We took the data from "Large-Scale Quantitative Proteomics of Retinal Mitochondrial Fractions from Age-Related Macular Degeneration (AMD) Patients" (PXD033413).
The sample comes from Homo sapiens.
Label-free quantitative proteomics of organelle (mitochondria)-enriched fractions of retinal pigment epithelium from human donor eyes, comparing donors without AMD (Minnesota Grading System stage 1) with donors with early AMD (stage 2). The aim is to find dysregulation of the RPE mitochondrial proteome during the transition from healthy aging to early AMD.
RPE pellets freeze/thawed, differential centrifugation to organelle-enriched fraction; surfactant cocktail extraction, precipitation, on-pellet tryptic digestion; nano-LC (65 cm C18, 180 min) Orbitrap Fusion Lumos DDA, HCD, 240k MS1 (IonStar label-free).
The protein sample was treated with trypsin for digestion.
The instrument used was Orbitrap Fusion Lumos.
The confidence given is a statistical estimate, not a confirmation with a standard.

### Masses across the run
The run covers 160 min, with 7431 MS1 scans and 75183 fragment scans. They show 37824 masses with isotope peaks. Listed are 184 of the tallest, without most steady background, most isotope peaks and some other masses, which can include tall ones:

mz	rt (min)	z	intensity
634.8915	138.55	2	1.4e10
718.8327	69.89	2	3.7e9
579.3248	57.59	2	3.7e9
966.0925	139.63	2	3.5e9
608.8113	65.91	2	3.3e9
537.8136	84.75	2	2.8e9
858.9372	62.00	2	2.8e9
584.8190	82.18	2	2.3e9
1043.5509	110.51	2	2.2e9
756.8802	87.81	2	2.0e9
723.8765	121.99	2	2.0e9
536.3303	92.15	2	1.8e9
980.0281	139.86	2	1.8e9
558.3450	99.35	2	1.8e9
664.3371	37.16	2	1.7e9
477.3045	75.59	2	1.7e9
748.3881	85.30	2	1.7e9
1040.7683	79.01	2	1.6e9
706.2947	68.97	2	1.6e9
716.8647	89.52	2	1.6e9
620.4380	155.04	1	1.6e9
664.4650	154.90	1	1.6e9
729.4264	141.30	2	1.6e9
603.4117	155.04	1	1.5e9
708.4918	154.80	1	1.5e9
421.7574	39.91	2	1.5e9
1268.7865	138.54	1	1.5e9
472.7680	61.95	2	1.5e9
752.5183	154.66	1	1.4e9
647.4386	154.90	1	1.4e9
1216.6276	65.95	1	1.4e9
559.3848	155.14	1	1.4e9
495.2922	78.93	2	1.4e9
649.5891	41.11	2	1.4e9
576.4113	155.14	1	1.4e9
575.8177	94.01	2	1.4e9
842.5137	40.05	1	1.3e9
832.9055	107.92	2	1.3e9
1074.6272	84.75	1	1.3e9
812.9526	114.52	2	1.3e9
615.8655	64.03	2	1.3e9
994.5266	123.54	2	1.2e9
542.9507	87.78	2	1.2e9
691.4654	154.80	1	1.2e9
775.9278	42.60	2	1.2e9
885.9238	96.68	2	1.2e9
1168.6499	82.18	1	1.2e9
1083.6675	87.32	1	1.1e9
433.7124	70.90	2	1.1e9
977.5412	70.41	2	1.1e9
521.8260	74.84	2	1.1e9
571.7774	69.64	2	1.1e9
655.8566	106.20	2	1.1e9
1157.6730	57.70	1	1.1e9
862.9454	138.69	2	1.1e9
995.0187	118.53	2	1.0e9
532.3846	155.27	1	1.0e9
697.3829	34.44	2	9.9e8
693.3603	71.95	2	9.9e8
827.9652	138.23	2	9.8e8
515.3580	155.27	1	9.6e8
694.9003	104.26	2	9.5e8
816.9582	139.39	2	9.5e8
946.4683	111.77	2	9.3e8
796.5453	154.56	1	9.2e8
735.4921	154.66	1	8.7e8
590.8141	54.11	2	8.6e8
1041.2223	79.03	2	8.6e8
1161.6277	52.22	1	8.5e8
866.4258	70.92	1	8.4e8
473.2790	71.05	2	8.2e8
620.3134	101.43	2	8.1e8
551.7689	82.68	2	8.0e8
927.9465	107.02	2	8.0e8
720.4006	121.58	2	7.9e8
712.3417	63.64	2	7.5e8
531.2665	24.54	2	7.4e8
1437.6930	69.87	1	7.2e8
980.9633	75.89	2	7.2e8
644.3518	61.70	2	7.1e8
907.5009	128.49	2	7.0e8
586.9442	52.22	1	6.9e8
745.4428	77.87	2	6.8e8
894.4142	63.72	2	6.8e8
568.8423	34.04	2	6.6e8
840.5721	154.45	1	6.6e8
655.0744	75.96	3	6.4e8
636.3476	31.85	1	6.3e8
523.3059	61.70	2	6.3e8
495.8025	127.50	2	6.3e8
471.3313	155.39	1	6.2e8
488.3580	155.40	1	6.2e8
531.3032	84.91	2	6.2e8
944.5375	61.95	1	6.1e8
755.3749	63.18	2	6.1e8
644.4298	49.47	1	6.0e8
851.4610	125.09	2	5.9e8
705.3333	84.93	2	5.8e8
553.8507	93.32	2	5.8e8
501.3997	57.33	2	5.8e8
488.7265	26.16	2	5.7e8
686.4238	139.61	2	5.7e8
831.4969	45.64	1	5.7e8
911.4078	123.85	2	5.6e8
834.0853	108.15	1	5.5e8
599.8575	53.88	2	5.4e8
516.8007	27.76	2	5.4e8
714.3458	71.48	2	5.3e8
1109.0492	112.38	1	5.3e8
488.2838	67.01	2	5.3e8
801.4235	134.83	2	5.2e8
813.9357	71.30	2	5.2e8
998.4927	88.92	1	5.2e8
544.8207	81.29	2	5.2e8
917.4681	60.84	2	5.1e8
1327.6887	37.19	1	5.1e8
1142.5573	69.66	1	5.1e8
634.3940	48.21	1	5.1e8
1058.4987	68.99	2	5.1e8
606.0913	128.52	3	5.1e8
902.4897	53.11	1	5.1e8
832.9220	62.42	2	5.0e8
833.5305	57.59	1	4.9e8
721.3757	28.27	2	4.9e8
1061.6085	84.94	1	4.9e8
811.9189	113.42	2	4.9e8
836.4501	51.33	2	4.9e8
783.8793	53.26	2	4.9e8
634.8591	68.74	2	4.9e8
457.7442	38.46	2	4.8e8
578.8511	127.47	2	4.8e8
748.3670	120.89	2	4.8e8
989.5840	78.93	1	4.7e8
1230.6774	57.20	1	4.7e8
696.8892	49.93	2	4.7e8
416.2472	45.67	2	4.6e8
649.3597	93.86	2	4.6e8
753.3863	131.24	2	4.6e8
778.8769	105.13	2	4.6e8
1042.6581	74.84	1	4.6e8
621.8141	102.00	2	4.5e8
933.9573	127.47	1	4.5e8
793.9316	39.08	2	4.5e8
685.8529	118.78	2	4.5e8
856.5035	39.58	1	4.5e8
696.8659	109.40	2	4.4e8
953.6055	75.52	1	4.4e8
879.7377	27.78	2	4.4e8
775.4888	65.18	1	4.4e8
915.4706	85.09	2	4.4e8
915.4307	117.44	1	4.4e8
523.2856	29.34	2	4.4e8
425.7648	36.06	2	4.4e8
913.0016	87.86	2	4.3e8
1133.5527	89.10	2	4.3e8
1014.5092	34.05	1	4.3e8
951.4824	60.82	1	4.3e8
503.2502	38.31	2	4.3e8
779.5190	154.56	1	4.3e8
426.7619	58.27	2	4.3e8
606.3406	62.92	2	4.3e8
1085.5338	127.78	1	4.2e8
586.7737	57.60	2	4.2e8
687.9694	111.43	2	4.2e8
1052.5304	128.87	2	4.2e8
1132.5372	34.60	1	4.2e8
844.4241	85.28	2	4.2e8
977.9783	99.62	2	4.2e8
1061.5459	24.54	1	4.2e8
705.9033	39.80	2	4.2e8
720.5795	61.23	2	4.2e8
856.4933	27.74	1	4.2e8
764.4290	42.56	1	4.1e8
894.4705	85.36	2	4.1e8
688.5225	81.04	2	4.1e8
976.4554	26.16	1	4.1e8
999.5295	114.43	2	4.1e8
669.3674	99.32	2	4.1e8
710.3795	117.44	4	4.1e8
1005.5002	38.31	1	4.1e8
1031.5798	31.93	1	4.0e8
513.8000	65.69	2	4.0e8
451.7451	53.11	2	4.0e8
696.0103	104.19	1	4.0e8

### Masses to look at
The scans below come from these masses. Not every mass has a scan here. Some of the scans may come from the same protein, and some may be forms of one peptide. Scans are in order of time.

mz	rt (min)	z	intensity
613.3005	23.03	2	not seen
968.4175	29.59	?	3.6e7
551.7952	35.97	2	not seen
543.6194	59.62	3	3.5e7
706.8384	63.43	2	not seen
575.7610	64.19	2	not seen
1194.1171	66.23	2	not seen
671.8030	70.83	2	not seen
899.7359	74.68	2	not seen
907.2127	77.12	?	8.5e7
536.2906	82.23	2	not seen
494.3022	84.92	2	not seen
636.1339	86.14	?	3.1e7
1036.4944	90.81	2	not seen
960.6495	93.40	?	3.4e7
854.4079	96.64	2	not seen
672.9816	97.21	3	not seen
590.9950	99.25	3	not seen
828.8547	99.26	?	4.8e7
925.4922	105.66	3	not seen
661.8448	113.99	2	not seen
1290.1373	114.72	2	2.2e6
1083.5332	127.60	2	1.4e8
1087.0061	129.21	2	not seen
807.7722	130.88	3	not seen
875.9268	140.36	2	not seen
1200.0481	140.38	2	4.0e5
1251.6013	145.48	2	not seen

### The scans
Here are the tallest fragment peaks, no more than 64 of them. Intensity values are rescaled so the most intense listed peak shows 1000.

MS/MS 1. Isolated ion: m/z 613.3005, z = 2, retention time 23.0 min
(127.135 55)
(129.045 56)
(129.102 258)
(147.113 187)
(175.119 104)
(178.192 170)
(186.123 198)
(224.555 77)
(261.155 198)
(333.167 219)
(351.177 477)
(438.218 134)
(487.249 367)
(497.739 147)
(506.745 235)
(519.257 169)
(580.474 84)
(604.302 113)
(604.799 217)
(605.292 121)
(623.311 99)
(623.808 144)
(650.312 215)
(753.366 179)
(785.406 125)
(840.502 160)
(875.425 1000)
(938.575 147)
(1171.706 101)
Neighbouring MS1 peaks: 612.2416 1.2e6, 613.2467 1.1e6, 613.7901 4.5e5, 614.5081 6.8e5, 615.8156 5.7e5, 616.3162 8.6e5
What each peak is:
- y1, 147.113
- y3, 261.155
- y5, 487.249
- y6, 650.312
- y8, 875.425
- y8(2+), 438.218
- y9(2+), 506.745
- b3, 351.177
- y1-H2O, 129.102
- y9-H2O(2+), 497.739
- b3-H2O, 333.167
- a2, 186.123
Possible identities:
  NVHPQYPEGGK: confident, 99%

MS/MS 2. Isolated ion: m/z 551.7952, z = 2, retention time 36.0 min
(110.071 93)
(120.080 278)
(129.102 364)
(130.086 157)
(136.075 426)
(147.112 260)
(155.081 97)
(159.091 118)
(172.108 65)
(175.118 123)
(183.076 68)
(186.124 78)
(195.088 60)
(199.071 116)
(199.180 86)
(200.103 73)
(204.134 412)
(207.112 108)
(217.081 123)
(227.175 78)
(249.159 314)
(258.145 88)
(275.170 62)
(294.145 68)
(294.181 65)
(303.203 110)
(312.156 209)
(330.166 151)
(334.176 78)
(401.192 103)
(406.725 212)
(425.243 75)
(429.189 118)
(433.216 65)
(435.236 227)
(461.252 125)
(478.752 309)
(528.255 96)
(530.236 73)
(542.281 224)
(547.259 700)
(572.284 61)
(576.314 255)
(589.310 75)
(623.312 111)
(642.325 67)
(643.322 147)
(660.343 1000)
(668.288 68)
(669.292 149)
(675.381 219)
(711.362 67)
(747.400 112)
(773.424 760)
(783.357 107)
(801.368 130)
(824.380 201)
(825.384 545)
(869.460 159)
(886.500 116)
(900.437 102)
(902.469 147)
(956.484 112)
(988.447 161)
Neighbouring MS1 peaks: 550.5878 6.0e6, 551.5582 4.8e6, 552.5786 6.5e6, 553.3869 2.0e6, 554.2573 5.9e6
What each peak is:
- y1, 175.118
- y4, 433.216
- y5, 547.259
- y6, 660.343
- y7, 773.424
- y8, 886.500
- b2, 217.081
- b3, 330.166
- y5-NH3, 530.236
- y6-H2O, 642.325
- y6-NH3, 643.322
- b2-H2O, 199.071
- b3-H2O, 312.156
- b4-H2O, 425.243
Possible identities:
  ESILINNGSR: confident, 99%

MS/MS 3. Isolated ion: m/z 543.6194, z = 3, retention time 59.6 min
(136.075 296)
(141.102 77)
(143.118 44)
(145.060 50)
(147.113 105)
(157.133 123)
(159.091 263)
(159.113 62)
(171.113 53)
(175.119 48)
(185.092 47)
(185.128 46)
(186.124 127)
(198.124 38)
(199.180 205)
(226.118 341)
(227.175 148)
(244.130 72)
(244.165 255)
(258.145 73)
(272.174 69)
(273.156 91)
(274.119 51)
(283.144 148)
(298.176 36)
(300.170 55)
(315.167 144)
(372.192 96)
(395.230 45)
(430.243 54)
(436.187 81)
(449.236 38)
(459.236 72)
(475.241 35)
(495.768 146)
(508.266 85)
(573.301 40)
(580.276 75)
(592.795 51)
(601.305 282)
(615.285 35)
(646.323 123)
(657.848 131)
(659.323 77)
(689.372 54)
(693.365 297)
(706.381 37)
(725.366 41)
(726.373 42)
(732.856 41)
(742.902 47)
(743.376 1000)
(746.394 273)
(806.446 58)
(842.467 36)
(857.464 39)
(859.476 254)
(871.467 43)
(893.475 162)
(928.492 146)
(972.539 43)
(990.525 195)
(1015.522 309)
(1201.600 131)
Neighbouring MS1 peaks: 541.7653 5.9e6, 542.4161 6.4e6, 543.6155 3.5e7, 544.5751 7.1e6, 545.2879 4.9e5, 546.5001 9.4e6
What each peak is:
- y1, 147.113
- y3, 436.187
- y5, 646.323
- y6, 743.376
- y6(2+), 372.192
- y7, 871.467
- y8, 928.492
- y9, 1015.522
- y9(2+), 508.266
- y10, 1201.600
- y10(2+), 601.305
- y11(2+), 657.848
- y12(2+), 693.365
- y13(2+), 742.902
- b2, 145.060
- b3, 244.130
- b4, 315.167
- y2-H2O, 258.145
- y6-H2O, 725.366
- y10-NH3(2+), 592.795
- b3-H2O, 226.118
- internal-VA-CO, 143.118
- internal-AI-CO, 157.133
- internal-VA, 171.113
- internal-AI, 185.128
- internal-GK, 186.124
- internal-IW-CO, 272.174
- internal-SGK, 273.156
- internal-WS, 274.119
- internal-IW, 300.170
- internal-WSGK, 459.236
- immonium W, 159.091
Possible identities:
  GSVAIWSGKPPIC[Carbamidomethyl]EK: confident, 99%
Looks chimeric with: LLIGTLYHR/2 at m/z 543.33, with y1 175.119, b2 227.175, y3 475.241, y5 689.372, y6 746.394, y7 859.476

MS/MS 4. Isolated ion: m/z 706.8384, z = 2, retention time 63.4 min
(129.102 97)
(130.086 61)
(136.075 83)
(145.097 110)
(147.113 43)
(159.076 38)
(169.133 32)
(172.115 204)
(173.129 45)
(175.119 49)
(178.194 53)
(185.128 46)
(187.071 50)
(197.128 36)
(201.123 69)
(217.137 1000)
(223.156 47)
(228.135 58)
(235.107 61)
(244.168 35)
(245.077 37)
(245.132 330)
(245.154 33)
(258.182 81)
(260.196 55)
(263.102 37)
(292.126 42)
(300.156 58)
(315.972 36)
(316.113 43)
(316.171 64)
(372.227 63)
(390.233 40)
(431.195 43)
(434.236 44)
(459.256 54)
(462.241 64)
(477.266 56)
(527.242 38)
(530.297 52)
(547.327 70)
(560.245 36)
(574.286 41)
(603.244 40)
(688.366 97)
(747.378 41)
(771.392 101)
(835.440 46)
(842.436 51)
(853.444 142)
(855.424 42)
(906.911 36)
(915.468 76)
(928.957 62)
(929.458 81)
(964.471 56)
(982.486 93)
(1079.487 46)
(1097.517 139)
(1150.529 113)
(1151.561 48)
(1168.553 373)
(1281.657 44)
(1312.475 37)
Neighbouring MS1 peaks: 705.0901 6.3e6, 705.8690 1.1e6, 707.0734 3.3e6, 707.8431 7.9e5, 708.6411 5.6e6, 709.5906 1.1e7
What each peak is:
- y1, 147.113
- y2, 260.196
- y7, 853.444
- y10, 1168.553
- y11, 1281.657
- b2, 245.132
- b5, 560.245
- y1-H2O, 129.102
- y1-NH3, 130.086
- y10-H2O, 1150.529
- a2, 217.137
- internal-LN, 228.135
- immonium Y, 136.075
Possible identities:
  MLNSNDVSEYLK: tentative, 60%
  other: tentative, 40%

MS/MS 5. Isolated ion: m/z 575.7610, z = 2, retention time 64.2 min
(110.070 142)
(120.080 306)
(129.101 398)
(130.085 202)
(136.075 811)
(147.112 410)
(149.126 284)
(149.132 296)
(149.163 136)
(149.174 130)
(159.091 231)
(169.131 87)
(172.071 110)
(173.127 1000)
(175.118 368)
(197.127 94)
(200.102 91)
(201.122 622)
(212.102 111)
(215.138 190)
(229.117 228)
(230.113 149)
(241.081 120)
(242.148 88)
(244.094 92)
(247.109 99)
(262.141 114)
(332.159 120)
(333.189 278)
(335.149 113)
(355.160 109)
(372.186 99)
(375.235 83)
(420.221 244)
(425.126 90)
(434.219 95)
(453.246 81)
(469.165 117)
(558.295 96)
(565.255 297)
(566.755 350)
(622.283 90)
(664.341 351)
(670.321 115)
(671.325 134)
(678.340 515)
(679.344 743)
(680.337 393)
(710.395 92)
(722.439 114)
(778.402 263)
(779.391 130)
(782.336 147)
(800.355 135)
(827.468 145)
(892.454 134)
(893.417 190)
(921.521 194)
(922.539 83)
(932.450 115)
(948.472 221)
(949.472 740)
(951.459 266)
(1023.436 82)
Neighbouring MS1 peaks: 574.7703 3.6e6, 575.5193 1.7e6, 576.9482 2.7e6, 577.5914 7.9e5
What each peak is:
- y1, 147.112
- y2, 333.189
- y3, 420.221
- y5, 664.341
- y7, 893.417
- y1-H2O, 129.101
- y1-NH3, 130.085
- b2-NH3, 241.081
- b4-H2O, 469.165
- a2, 230.113
- precursor-H2O(2+), 566.755
- internal-PFS, 332.159
- immonium F, 120.080
- immonium W, 159.091
Possible identities:
  QEDNPFSWK: confident, 99%
Looks chimeric with: SLGNVIMVC[Carbamidomethyl]R/2 at m/z 574.80, with y1 175.118, b2 201.122, y2 335.149, b4 372.186, y4 565.255, y5 678.340, y8 948.472

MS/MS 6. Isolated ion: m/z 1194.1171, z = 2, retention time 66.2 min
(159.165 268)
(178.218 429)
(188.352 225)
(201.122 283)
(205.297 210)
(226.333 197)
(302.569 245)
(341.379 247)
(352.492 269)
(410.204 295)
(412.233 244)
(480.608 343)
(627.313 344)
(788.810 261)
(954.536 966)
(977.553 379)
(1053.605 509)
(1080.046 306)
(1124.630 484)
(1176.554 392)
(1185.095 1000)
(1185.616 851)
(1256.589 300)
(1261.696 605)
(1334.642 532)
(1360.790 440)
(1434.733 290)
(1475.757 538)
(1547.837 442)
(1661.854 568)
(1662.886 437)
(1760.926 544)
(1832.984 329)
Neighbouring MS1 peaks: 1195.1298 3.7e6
What each peak is:
- y4, 412.233
- y10, 954.536
- y11, 1053.605
- y12, 1124.630
- y13, 1261.696
- y14, 1360.790
- y17, 1661.854
- y18, 1760.926
- y22(2+), 1080.046
- b6, 627.313
- b13, 1334.642
- b4-H2O, 410.204
- a2, 201.122
- precursor-H2O(2+), 1185.095
- precursor-NH3(2+), 1185.616
Possible identities:
  EVAQQAVDADVHAVGISTLAAGHK: fairly confident, 90%

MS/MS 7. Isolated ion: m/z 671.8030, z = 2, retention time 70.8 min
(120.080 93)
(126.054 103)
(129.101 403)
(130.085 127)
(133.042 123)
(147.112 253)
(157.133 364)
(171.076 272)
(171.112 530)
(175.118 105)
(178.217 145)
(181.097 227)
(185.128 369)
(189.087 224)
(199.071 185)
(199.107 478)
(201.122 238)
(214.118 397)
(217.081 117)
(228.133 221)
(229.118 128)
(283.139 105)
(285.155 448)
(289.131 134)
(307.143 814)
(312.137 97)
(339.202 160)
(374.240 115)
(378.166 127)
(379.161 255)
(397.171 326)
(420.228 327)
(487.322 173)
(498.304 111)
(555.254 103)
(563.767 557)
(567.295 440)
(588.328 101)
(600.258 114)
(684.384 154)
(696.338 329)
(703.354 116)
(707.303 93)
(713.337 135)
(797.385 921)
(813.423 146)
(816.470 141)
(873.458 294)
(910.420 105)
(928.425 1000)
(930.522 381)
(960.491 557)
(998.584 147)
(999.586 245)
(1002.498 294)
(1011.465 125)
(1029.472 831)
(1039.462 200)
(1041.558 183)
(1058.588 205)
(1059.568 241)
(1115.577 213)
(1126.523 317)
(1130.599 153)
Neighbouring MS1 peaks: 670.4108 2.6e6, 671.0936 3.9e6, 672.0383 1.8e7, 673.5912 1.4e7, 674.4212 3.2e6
What each peak is:
- y1, 147.112
- y2, 307.143
- y3, 420.228
- y4, 567.295
- y5, 696.338
- y6, 797.385
- y7, 928.425
- y8, 1029.472
- y9, 1126.523
- y9(2+), 563.767
- b2, 217.081
- y1-H2O, 129.101
- y1-NH3, 130.085
- y2-H2O, 289.131
- y7-H2O, 910.420
- y8-H2O, 1011.465
- y9-NH3(2+), 555.254
- b2-H2O, 199.071
- b4-H2O, 397.171
- a2, 189.087
- internal-PT-CO, 171.112
- internal-PT-H2O, 181.097
- internal-PT, 199.107
- internal-TEF, 378.166
- internal-PTMTEF, 707.303
- immonium F, 120.080
- immonium C(cam), 133.042
Possible identities:
  ESPTMTEFLC[Carbamidomethyl]K: confident, 99%
Looks chimeric with: VNAVFEWHITK/2 at m/z 672.36, with b2 214.118, b3 285.155, y4 498.304, y5 684.384, y6 813.423, y7 960.491, y9 1130.599

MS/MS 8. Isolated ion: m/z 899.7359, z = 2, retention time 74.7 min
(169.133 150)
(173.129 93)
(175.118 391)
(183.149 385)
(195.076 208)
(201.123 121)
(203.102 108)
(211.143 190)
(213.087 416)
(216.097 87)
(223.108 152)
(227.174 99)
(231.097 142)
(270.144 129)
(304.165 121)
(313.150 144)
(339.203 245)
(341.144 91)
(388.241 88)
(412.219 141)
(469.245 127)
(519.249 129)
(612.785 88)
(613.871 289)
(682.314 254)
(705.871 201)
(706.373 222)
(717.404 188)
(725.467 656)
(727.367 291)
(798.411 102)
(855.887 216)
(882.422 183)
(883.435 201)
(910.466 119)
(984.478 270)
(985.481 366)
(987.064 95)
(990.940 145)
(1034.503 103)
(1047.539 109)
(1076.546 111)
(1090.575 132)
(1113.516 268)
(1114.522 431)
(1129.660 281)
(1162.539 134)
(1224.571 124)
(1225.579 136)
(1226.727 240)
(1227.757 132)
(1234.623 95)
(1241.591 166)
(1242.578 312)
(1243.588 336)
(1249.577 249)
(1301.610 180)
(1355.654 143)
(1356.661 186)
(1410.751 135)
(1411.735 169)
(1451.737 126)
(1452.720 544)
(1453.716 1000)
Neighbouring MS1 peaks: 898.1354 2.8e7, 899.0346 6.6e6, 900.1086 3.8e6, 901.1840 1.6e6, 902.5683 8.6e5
What each peak is: no ion series assigned
Possible identities: no confident match

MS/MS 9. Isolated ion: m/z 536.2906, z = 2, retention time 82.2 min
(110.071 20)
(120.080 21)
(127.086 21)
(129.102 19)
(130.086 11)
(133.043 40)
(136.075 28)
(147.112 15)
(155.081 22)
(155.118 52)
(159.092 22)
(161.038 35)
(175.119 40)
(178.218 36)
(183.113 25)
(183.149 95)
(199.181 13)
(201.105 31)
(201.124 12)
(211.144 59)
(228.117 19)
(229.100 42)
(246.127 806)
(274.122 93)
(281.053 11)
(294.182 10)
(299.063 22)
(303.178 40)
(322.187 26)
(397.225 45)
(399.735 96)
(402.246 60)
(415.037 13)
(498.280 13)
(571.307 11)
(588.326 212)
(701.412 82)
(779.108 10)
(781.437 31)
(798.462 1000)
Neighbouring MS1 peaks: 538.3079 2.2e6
What each peak is:
- y1, 175.119
- y3, 303.178
- y4, 402.246
- y5, 588.326
- y6, 701.412
- y7, 798.462
- y7(2+), 399.735
- b2, 274.122
- y7-NH3, 781.437
- a1, 133.043
- a2, 246.127
- internal-IP-CO, 183.149
- internal-IP, 211.144
- internal-PLW, 397.225
- immonium W, 159.092
Possible identities:
  C[Carbamidomethyl]IPLWVGAR: confident, 99%

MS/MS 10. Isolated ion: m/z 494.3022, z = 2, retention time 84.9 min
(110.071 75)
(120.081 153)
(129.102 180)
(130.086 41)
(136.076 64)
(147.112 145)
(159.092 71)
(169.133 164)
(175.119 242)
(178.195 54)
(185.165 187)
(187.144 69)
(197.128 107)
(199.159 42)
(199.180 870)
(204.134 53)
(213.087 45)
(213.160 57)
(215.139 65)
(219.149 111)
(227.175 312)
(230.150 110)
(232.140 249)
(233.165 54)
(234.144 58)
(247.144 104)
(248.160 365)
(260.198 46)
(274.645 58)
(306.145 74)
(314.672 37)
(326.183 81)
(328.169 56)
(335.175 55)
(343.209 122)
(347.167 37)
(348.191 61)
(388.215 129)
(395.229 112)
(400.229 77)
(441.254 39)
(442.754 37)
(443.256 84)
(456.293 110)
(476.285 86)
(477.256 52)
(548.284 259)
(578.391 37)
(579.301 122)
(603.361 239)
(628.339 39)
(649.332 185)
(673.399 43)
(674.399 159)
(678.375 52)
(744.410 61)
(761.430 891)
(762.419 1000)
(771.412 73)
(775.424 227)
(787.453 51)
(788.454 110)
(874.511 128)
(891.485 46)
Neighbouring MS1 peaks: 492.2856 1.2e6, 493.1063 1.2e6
What each peak is:
- y1, 175.119
- y3, 343.209
- y4, 456.293
- y5, 603.361
- y6, 674.399
- y7, 761.430
- y8, 874.511
- b2, 227.175
- y3-NH3, 326.183
- y7-NH3, 744.410
- a2, 199.180
- internal-SAF, 306.145
- immonium F, 120.081
Possible identities:
  LLSAFLPAR: confident, 99%

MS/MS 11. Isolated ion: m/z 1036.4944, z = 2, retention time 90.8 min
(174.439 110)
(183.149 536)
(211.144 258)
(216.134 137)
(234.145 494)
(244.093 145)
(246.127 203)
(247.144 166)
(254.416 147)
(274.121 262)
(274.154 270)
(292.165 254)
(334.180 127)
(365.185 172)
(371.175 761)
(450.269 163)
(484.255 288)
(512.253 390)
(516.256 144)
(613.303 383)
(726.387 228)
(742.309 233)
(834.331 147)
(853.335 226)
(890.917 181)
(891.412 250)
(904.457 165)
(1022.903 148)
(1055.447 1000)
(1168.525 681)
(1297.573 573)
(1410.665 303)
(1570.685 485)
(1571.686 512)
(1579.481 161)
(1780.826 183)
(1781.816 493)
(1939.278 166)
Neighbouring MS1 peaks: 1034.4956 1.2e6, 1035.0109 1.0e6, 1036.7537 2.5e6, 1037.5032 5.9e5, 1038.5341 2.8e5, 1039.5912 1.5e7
What each peak is:
- y2, 234.145
- y3, 365.185
- y4, 512.253
- y6, 742.309
- y9, 1055.447
- y10, 1168.525
- y11, 1297.573
- y12, 1410.665
- y13, 1570.685
- y15, 1780.826
- y15(2+), 890.917
- b2, 292.165
- b7, 904.457
- y2-H2O, 216.134
- y7-NH3, 853.335
- b2-H2O, 274.154
- internal-PI-CO, 183.149
- internal-PI, 211.144
- internal-QD, 244.093
- internal-IC[Carbamidomethyl]-CO, 246.127
- internal-IC[Carbamidomethyl], 274.121
- internal-PIC[Carbamidomethyl], 371.175
- internal-PIC[Carbamidomethyl]IE, 613.303
- internal-PIC[Carbamidomethyl]IEL, 726.387
- y15(2+) isotope, 891.412
- y13 isotope, 1571.686
Possible identities:
  KYPIC[Carbamidomethyl]IELGQQDDFMSK: confident, 99%

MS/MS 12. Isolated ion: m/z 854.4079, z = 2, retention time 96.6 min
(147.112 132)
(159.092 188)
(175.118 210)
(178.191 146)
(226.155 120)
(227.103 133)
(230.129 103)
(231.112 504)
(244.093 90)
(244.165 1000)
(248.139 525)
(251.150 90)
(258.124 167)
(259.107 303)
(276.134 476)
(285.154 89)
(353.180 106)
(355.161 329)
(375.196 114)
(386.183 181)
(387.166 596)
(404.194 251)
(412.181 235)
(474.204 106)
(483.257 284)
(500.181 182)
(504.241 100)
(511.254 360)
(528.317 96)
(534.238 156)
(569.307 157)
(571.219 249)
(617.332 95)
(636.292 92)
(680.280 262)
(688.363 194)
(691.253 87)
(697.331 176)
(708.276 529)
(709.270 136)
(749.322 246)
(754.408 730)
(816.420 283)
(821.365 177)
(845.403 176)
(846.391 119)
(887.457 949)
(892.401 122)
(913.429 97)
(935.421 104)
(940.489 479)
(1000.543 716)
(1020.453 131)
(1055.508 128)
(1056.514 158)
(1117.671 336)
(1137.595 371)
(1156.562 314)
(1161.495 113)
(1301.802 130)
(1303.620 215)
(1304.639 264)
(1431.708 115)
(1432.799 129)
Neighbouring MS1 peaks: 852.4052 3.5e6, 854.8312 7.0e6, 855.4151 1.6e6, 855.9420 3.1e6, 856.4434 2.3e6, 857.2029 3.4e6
What each peak is:
- y1, 147.112
- y2, 244.165
- y5, 528.317
- y7, 754.408
- y8, 940.489
- y9, 1055.508
- y10, 1156.562
- y11, 1303.620
- y12, 1431.708
- b2, 276.134
- b3, 404.194
- y2-H2O, 226.155
- b2-H2O, 258.124
- b2-NH3, 259.107
- b3-H2O, 386.183
- b3-NH3, 387.166
- b4-NH3, 534.238
- b6-H2O, 749.322
- b7-H2O, 935.421
- b9-H2O, 1161.495
- a2, 248.139
- precursor-NH3(2+), 845.403
- internal-PE, 227.103
- internal-QGV, 285.154
- internal-PEQ, 355.161
- internal-PEQG, 412.181
- internal-PEQGV, 511.254
- immonium W, 159.092
- y9 isotope, 1056.514
Possible identities:
  QFQFTDWPEQGVPK via the M+1 peak: leaning, 80%
  other: doubtful, 20%

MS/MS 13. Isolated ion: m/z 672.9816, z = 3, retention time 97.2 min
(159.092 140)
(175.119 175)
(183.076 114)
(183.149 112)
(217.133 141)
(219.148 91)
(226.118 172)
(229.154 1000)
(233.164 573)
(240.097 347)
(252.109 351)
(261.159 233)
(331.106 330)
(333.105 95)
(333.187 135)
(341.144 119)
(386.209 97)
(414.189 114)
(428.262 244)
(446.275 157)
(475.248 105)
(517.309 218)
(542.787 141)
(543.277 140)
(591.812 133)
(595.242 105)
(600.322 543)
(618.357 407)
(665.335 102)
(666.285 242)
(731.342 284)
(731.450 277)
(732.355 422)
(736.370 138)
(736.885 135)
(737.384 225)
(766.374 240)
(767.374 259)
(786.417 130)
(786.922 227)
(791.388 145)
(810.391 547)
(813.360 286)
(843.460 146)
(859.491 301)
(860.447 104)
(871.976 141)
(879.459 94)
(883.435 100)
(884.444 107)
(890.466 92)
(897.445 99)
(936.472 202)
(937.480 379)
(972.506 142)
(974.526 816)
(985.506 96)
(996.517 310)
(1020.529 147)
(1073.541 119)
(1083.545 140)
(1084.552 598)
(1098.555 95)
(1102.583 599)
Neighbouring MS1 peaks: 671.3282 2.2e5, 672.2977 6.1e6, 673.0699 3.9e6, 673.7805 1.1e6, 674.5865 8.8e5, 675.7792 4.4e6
What each peak is:
- y2, 229.154
- y7, 843.460
- y8, 972.506
- y9, 1073.541
- y15(2+), 883.435
- b3, 252.109
- b6, 595.242
- b7, 666.285
- b8, 813.360
Possible identities:
  GGHIN[Deamidated]DAFMTEDERLTPL: fairly confident, 85%
  other: doubtful, 15%

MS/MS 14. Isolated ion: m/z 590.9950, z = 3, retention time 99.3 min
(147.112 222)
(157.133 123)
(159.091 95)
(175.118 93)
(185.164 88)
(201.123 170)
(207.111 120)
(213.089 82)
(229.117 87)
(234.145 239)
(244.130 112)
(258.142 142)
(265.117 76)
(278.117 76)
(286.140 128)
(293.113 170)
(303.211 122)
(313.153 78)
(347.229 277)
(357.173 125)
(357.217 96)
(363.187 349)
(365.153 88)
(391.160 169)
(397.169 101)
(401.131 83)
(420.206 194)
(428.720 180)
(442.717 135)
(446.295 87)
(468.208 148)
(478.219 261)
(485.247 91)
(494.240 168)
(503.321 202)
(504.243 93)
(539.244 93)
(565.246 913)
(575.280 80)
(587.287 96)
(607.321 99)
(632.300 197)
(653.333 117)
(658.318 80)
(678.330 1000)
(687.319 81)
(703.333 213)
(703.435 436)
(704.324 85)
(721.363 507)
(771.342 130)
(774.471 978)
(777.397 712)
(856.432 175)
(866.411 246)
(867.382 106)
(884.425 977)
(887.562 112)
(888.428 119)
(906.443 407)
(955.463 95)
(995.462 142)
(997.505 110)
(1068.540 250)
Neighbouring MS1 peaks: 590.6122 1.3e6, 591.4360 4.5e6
What each peak is:
- y1, 147.112
- y2, 234.145
- y3, 347.229
- y4, 446.295
- y5, 503.321
- y7, 703.435
- y8, 774.471
- y9, 887.562
- b5, 494.240
- b6, 607.321
- b7, 721.363
- b8, 884.425
- b8(2+), 442.717
- b9, 997.505
- b10, 1068.540
- b8-H2O, 866.411
- a2, 157.133
- a8, 856.432
- internal-SGV, 244.130
- internal-LSG, 258.142
Possible identities:
  LAGHDINYLALSGVLSK: confident, 99%
Looks chimeric with: FQDLGAAYEVLSDSEK/3 at m/z 591.28, with y3 363.187, b3 391.160, b4 504.243, y5 565.246, b6 632.300, y6 678.330, y7 777.397, y8 906.443

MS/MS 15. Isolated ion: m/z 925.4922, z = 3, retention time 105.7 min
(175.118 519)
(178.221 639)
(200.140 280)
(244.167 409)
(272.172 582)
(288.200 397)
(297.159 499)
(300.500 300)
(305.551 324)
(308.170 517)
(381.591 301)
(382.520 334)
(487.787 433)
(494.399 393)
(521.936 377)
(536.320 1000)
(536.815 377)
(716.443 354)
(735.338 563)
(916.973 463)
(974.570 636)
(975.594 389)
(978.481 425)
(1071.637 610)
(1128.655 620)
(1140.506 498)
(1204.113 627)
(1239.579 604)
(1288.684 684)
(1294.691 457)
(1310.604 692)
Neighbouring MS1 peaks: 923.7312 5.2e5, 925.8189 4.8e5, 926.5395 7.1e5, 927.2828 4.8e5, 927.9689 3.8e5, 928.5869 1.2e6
What each peak is:
- y1, 175.118
- y2, 272.172
- y10, 974.570
- y10(2+), 487.787
- y11, 1071.637
- y11(2+), 536.320
- y12, 1128.655
- y13, 1288.684
- b3, 308.170
- b9, 978.481
Possible identities:
  AHVPTLTEEQGPLLC[Carbamidomethyl]GPPGPAPALVPR: fairly confident, 90%

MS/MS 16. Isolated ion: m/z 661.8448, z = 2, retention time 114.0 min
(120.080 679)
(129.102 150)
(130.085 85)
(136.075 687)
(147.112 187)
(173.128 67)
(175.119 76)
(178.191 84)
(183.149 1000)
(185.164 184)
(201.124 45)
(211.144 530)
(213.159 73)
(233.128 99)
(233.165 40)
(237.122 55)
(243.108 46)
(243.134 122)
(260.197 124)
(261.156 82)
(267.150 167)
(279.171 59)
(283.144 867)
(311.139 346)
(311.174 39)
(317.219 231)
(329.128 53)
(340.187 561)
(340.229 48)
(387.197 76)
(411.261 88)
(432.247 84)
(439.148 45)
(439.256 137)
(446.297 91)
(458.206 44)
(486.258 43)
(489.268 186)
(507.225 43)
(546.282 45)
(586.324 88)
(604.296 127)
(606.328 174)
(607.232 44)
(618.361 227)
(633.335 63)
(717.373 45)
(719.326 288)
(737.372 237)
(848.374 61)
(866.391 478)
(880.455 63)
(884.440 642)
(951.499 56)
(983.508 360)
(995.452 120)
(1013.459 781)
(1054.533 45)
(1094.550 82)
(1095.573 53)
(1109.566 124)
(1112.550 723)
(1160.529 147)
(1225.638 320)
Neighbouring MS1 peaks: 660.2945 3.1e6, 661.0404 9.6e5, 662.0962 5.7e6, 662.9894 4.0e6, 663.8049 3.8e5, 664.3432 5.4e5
What each peak is:
- y1, 147.112
- y2, 260.197
- y4, 446.297
- y5, 606.328
- y6, 737.372
- y7, 884.440
- y8, 983.508
- y9, 1112.550
- y10, 1225.638
- b2, 211.144
- b3, 340.187
- b4, 439.256
- b5, 586.324
- b6, 717.373
- y1-H2O, 129.102
- y1-NH3, 130.085
- y9-H2O, 1094.550
- a2, 183.149
- a4, 411.261
- internal-VL-CO, 185.164
- internal-VL, 213.159
- internal-LE, 243.134
- internal-FMC[Carbamidomethyl], 439.148
- internal-LEVF, 489.268
- internal-EVFM, 507.225
- immonium F, 120.080
Possible identities:
  PLEVFMC[Carbamidomethyl]SVLK: confident, 99%

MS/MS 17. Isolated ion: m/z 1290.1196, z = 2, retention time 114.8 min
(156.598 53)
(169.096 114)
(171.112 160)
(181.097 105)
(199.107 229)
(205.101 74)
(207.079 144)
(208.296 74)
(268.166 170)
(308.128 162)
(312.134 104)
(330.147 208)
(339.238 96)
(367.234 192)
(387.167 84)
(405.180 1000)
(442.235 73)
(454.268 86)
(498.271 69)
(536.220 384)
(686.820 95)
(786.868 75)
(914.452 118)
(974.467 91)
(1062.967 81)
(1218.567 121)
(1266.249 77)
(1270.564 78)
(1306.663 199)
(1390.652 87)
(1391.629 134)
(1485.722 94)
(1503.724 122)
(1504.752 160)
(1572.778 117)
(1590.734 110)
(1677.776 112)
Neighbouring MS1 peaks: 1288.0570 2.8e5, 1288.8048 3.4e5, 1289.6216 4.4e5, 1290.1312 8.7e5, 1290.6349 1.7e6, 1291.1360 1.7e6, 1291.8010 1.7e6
What each peak is:
- y2, 207.079
- y3, 308.128
- y4, 405.180
- y5, 536.220
- b10, 1218.567
- b12, 1390.652
- b13, 1503.724
- b14, 1590.734
- b15, 1677.776
- y4-H2O, 387.167
- b12-H2O(2+), 686.820
- b13-H2O, 1485.722
- b14-H2O, 1572.778
- b14-H2O(2+), 786.868
- b17-H2O(2+), 914.452
- internal-PA, 169.096
- internal-AV, 171.112
- internal-PT-H2O, 181.097
- internal-PT, 199.107
- internal-PAV, 268.166
- internal-MPT, 330.147
- internal-PAVV, 367.234
- internal-PAVVM, 498.271
Possible identities:
  TITSQWKEEDATLSSPAVVMPTMG: fairly confident, 90%

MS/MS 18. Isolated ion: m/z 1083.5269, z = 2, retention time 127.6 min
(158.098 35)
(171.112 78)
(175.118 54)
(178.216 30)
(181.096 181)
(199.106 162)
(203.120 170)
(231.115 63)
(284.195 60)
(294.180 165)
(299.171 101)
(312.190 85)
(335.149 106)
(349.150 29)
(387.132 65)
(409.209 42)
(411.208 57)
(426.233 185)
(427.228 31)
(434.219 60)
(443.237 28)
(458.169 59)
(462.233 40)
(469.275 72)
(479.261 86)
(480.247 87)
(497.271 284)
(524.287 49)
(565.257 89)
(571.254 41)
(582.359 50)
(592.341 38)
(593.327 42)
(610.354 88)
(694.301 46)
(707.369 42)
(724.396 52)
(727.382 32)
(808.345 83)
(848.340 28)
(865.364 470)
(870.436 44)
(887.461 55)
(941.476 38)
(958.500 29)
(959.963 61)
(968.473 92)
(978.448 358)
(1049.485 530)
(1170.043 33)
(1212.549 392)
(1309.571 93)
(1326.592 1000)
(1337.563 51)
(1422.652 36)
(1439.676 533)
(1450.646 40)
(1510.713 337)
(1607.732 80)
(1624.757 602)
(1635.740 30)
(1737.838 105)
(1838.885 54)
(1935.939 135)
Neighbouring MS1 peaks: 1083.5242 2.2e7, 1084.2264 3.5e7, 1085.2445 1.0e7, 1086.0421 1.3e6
What each peak is:
- y1, 175.118
- y2, 335.149
- y3, 434.219
- y4, 565.257
- y5, 694.301
- y6, 808.345
- y7, 865.364
- y8, 978.448
- y9, 1049.485
- y10, 1212.549
- y11, 1326.592
- y12, 1439.676
- y13, 1510.713
- y14, 1624.757
- y15, 1737.838
- y16, 1838.885
- y17, 1935.939
- y17(2+), 968.473
- b2, 231.115
- b7, 727.382
- y7-NH3, 848.340
- y11-NH3, 1309.571
- y12-NH3, 1422.652
- y14-NH3, 1607.732
- y17-NH3(2+), 959.963
- b4-H2O, 411.208
- b5-H2O, 524.287
- a2, 203.120
- internal-LG, 171.112
- internal-PT-H2O, 181.096
- internal-PT, 199.106
- internal-PTI-H2O, 294.180
- internal-INA, 299.171
- internal-PTI, 312.190
- internal-NYA, 349.150
- internal-PTIN, 426.233
- internal-AINY, 462.233
- internal-PTINA, 497.271
- internal-PTINAI, 610.354
Possible identities:
  MVPTINAINYALGNEMVC[Carbamidomethyl]R: confident, 99%

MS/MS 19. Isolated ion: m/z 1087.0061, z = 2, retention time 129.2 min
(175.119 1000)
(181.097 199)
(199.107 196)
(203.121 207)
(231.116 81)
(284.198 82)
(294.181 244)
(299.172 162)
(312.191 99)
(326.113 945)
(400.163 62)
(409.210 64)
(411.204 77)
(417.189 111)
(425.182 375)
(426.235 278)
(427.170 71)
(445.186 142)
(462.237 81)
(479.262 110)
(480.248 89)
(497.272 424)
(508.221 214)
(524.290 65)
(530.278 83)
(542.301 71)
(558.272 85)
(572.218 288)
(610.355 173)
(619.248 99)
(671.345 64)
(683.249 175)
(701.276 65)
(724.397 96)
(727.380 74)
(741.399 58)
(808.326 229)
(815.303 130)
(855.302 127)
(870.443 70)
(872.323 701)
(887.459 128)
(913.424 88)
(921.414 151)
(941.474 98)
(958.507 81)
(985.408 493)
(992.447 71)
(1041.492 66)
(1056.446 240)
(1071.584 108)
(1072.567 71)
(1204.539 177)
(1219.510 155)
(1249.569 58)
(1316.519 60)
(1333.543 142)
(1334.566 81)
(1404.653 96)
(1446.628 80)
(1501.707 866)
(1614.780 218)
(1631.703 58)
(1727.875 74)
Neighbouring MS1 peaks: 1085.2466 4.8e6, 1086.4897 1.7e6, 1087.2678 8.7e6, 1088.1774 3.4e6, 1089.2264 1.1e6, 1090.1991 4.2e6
Relative to scan 18, this peptide measures about 6.96 Da heavier. Shared peaks include that scan's b2, b7 and y1. Shifted by that mass: that scan's y4 to 572.218, y6 to 815.303, y7 to 872.323, y8 to 985.408, y9 to 1056.446.
What each peak is:
- y1, 175.119
- y2, 326.113
- y3, 425.182
- y4, 572.218
- y6, 815.303
- y7, 872.323
- y8, 985.408
- y9, 1056.446
- y10, 1219.510
- y11, 1333.543
- y12, 1446.628
- y14, 1631.703
- b2, 231.116
- b5, 542.301
- b7, 727.380
- y4-CH4SO, 508.221
- y5-H2O, 683.249
- y7-CH4SO, 808.326
- y7-NH3, 855.302
- y8-CH4SO, 921.414
- y9-CH4SO, 992.447
- y11-NH3, 1316.519
- b4-H2O, 411.204
- b5-H2O, 524.290
- a2, 203.121
- internal-PT-H2O, 181.097
- internal-PT, 199.107
- internal-PTI-H2O, 294.181
- internal-INA, 299.172
- internal-PTI, 312.191
- internal-PTIN, 426.235
- internal-AINY, 462.237
- internal-PTINA, 497.272
- internal-PTINAI, 610.355
Possible identities:
  MVPTINAINYALGNEM[Oxidation]VC[Trioxidation]R: fairly confident, 90%

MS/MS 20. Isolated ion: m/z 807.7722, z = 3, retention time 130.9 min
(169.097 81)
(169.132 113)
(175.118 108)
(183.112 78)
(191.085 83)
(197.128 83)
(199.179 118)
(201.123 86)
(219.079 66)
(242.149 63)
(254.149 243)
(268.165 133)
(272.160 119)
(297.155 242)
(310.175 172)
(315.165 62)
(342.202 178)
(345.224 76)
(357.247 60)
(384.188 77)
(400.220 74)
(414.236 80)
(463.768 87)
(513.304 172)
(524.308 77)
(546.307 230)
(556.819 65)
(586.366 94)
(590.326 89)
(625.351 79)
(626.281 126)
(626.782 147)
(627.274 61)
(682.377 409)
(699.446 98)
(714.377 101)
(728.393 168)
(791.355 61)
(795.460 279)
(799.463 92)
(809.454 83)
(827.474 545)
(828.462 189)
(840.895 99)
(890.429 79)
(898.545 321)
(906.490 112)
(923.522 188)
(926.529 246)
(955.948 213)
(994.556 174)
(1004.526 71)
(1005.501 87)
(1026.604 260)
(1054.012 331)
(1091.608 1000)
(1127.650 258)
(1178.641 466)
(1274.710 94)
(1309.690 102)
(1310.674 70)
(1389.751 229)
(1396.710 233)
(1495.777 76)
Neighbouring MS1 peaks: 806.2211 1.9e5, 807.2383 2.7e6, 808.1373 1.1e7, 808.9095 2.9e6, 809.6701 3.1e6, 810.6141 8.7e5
What each peak is:
- y2, 310.175
- y4, 524.308
- y5, 625.351
- y6, 682.377
- y7, 795.460
- y8, 923.522
- y9, 994.556
- y10, 1091.608
- y10(2+), 546.307
- y11, 1178.641
- y12, 1309.690
- y13, 1396.710
- y14, 1495.777
- b2, 201.123
- b3, 272.160
- b5, 513.304
- b8, 728.393
- b10, 926.529
- y8-NH3, 906.490
- b2-H2O, 183.112
- b3-H2O, 254.149
- b9-H2O, 809.454
- internal-PA, 169.097
- internal-SM-CO, 191.085
- internal-SM, 219.079
- internal-LQ, 242.149
- internal-PAQ, 297.155
- internal-SAGV, 315.165
- internal-SPAQ, 384.188
- internal-SALQ, 400.220
Possible identities:
  ISALQSAGVVVSMSPAQLGTTIYK: confident, 99%
Looks chimeric with: LLDFTQAQILQGLR/2 at m/z 808.46, with y1 175.118, b3 342.202, y3 345.224, y5 586.366, y6 699.446, y8 898.545, y9 1026.604, y10 1127.650, y12 1389.751

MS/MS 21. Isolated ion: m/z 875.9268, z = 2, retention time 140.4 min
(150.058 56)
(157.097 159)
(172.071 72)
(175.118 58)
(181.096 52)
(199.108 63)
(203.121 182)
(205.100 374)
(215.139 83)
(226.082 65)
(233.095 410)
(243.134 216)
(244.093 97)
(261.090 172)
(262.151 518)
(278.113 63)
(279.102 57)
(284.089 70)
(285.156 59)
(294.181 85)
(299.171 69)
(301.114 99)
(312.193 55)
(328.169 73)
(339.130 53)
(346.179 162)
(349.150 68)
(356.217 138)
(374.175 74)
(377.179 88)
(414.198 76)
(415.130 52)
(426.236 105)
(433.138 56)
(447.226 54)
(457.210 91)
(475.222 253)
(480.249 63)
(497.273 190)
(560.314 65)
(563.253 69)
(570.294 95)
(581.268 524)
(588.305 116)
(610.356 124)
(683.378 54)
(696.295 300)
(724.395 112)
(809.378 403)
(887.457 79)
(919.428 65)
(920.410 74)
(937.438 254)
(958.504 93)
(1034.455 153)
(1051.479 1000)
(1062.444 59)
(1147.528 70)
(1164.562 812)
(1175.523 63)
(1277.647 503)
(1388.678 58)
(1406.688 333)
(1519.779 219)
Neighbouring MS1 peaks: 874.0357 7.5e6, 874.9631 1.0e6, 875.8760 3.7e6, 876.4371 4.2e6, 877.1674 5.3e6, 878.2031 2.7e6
Relative to scan 18, the neutral mass is about 415.20 Da lighter. Moved by the same mass: scan 18's y4 to 150.058 (y1 here), y5 to 279.102 (y2 here), y8 to 563.253 (y5 here).
What each peak is:
- y1, 150.058
- y2, 279.102
- y5, 563.253
- b3, 328.169
- y2-H2O, 261.090
- y4-NH3, 433.138
- y13-NH3, 1406.688
- a2, 203.121
Possible identities:
  MVPTINAINYALGNEM: leaning, 65%
  other: doubtful, 35%

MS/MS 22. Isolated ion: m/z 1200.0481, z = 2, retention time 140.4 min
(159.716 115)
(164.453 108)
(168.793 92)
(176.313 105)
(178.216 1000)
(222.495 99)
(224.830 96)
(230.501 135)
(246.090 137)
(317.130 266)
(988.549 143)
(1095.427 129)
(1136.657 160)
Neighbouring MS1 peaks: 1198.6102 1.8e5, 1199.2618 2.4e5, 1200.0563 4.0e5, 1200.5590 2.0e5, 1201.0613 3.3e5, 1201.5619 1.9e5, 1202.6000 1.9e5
What each peak is:
- y9, 988.549
- b2, 246.090
- b3, 317.130
- b9, 1095.427
Possible identities:
  NMALFEEEMDSNPMVSSLLNK: tentative, 60%
  other: tentative, 40%

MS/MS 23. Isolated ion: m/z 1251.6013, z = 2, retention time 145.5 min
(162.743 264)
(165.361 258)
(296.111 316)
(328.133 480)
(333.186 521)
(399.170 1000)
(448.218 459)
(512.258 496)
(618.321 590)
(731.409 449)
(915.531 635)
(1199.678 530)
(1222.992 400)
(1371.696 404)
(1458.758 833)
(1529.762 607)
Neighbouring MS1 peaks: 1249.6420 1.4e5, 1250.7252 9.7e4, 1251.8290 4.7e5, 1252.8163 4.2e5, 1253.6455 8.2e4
What each peak is:
- y3, 333.186
- y4, 448.218
- y6, 618.321
- y7, 731.409
- y9, 915.531
- y12, 1199.678
- y14, 1371.696
- y15, 1458.758
- y16, 1529.762
- b3, 328.133
- b4, 399.170
- b5, 512.258
Possible identities:
  C[Pyro-carbamidomethyl]LAALTEC[Carbamidomethyl]AASGDGNILALAVDASR: leaning, 70%
  other: doubtful, 30%

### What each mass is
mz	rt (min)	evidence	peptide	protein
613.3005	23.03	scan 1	NVHPQYPEGGK	CYB5R2
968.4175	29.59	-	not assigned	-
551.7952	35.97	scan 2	ESILINNGSR	TMEM120A
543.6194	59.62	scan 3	GSVAIWSGKPPIC[Carbamidomethyl]EK	CD46
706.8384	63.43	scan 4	MLNSNDVSEYLK (uncertain)	RSPRY1, if the peptide is right
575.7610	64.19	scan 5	QEDNPFSWK	SLC12A7
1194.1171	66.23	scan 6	EVAQQAVDADVHAVGISTLAAGHK	MMUT
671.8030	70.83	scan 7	ESPTMTEFLC[Carbamidomethyl]K	AGPAT5
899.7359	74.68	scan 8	not assigned	-
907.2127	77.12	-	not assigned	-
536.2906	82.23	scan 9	C[Carbamidomethyl]IPLWVGAR	TMEM147
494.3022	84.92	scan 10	LLSAFLPAR	AGPAT5
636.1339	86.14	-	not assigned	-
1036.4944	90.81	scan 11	KYPIC[Carbamidomethyl]IELGQQDDFMSK	TEX2
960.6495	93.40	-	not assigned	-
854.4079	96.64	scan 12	QFQFTDWPEQGVPK via the M+1 peak (uncertain)	PTPRS (or a close relative), if the peptide is right
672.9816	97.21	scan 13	GGHIN[Deamidated]DAFMTEDERLTPL	CLTRN
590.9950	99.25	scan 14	LAGHDINYLALSGVLSK	AMACR
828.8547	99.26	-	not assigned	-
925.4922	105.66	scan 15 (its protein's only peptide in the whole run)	AHVPTLTEEQGPLLC[Carbamidomethyl]GPPGPAPALVPR	TRAK1 (rests on one peptide)
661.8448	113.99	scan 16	PLEVFMC[Carbamidomethyl]SVLK	SAR1B
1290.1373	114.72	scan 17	TITSQWKEEDATLSSPAVVMPTMG	ALDH6A1
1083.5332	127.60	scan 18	MVPTINAINYALGNEMVC[Carbamidomethyl]R	RGR
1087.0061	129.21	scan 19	MVPTINAINYALGNEM[Oxidation]VC[Trioxidation]R	RGR
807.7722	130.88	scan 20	ISALQSAGVVVSMSPAQLGTTIYK	SUCLG1
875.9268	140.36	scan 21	MVPTINAINYALGNEM (uncertain)	RGR, if the peptide is right
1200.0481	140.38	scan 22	NMALFEEEMDSNPMVSSLLNK (uncertain)	SLC12A7, if the peptide is right
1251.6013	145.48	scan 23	C[Pyro-carbamidomethyl]LAALTEC[Carbamidomethyl]AASGDGNILALAVDASR (uncertain)	MMUT, if the peptide is right

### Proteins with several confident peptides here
- Scans 7 and 10: 2 peptides of 1-acyl-sn-glycerol-3-phosphate acyltransferase epsilon (AGPAT5, Q9NUQ2). These scans cover residues 37-45 and 243-253 of its 364 residues.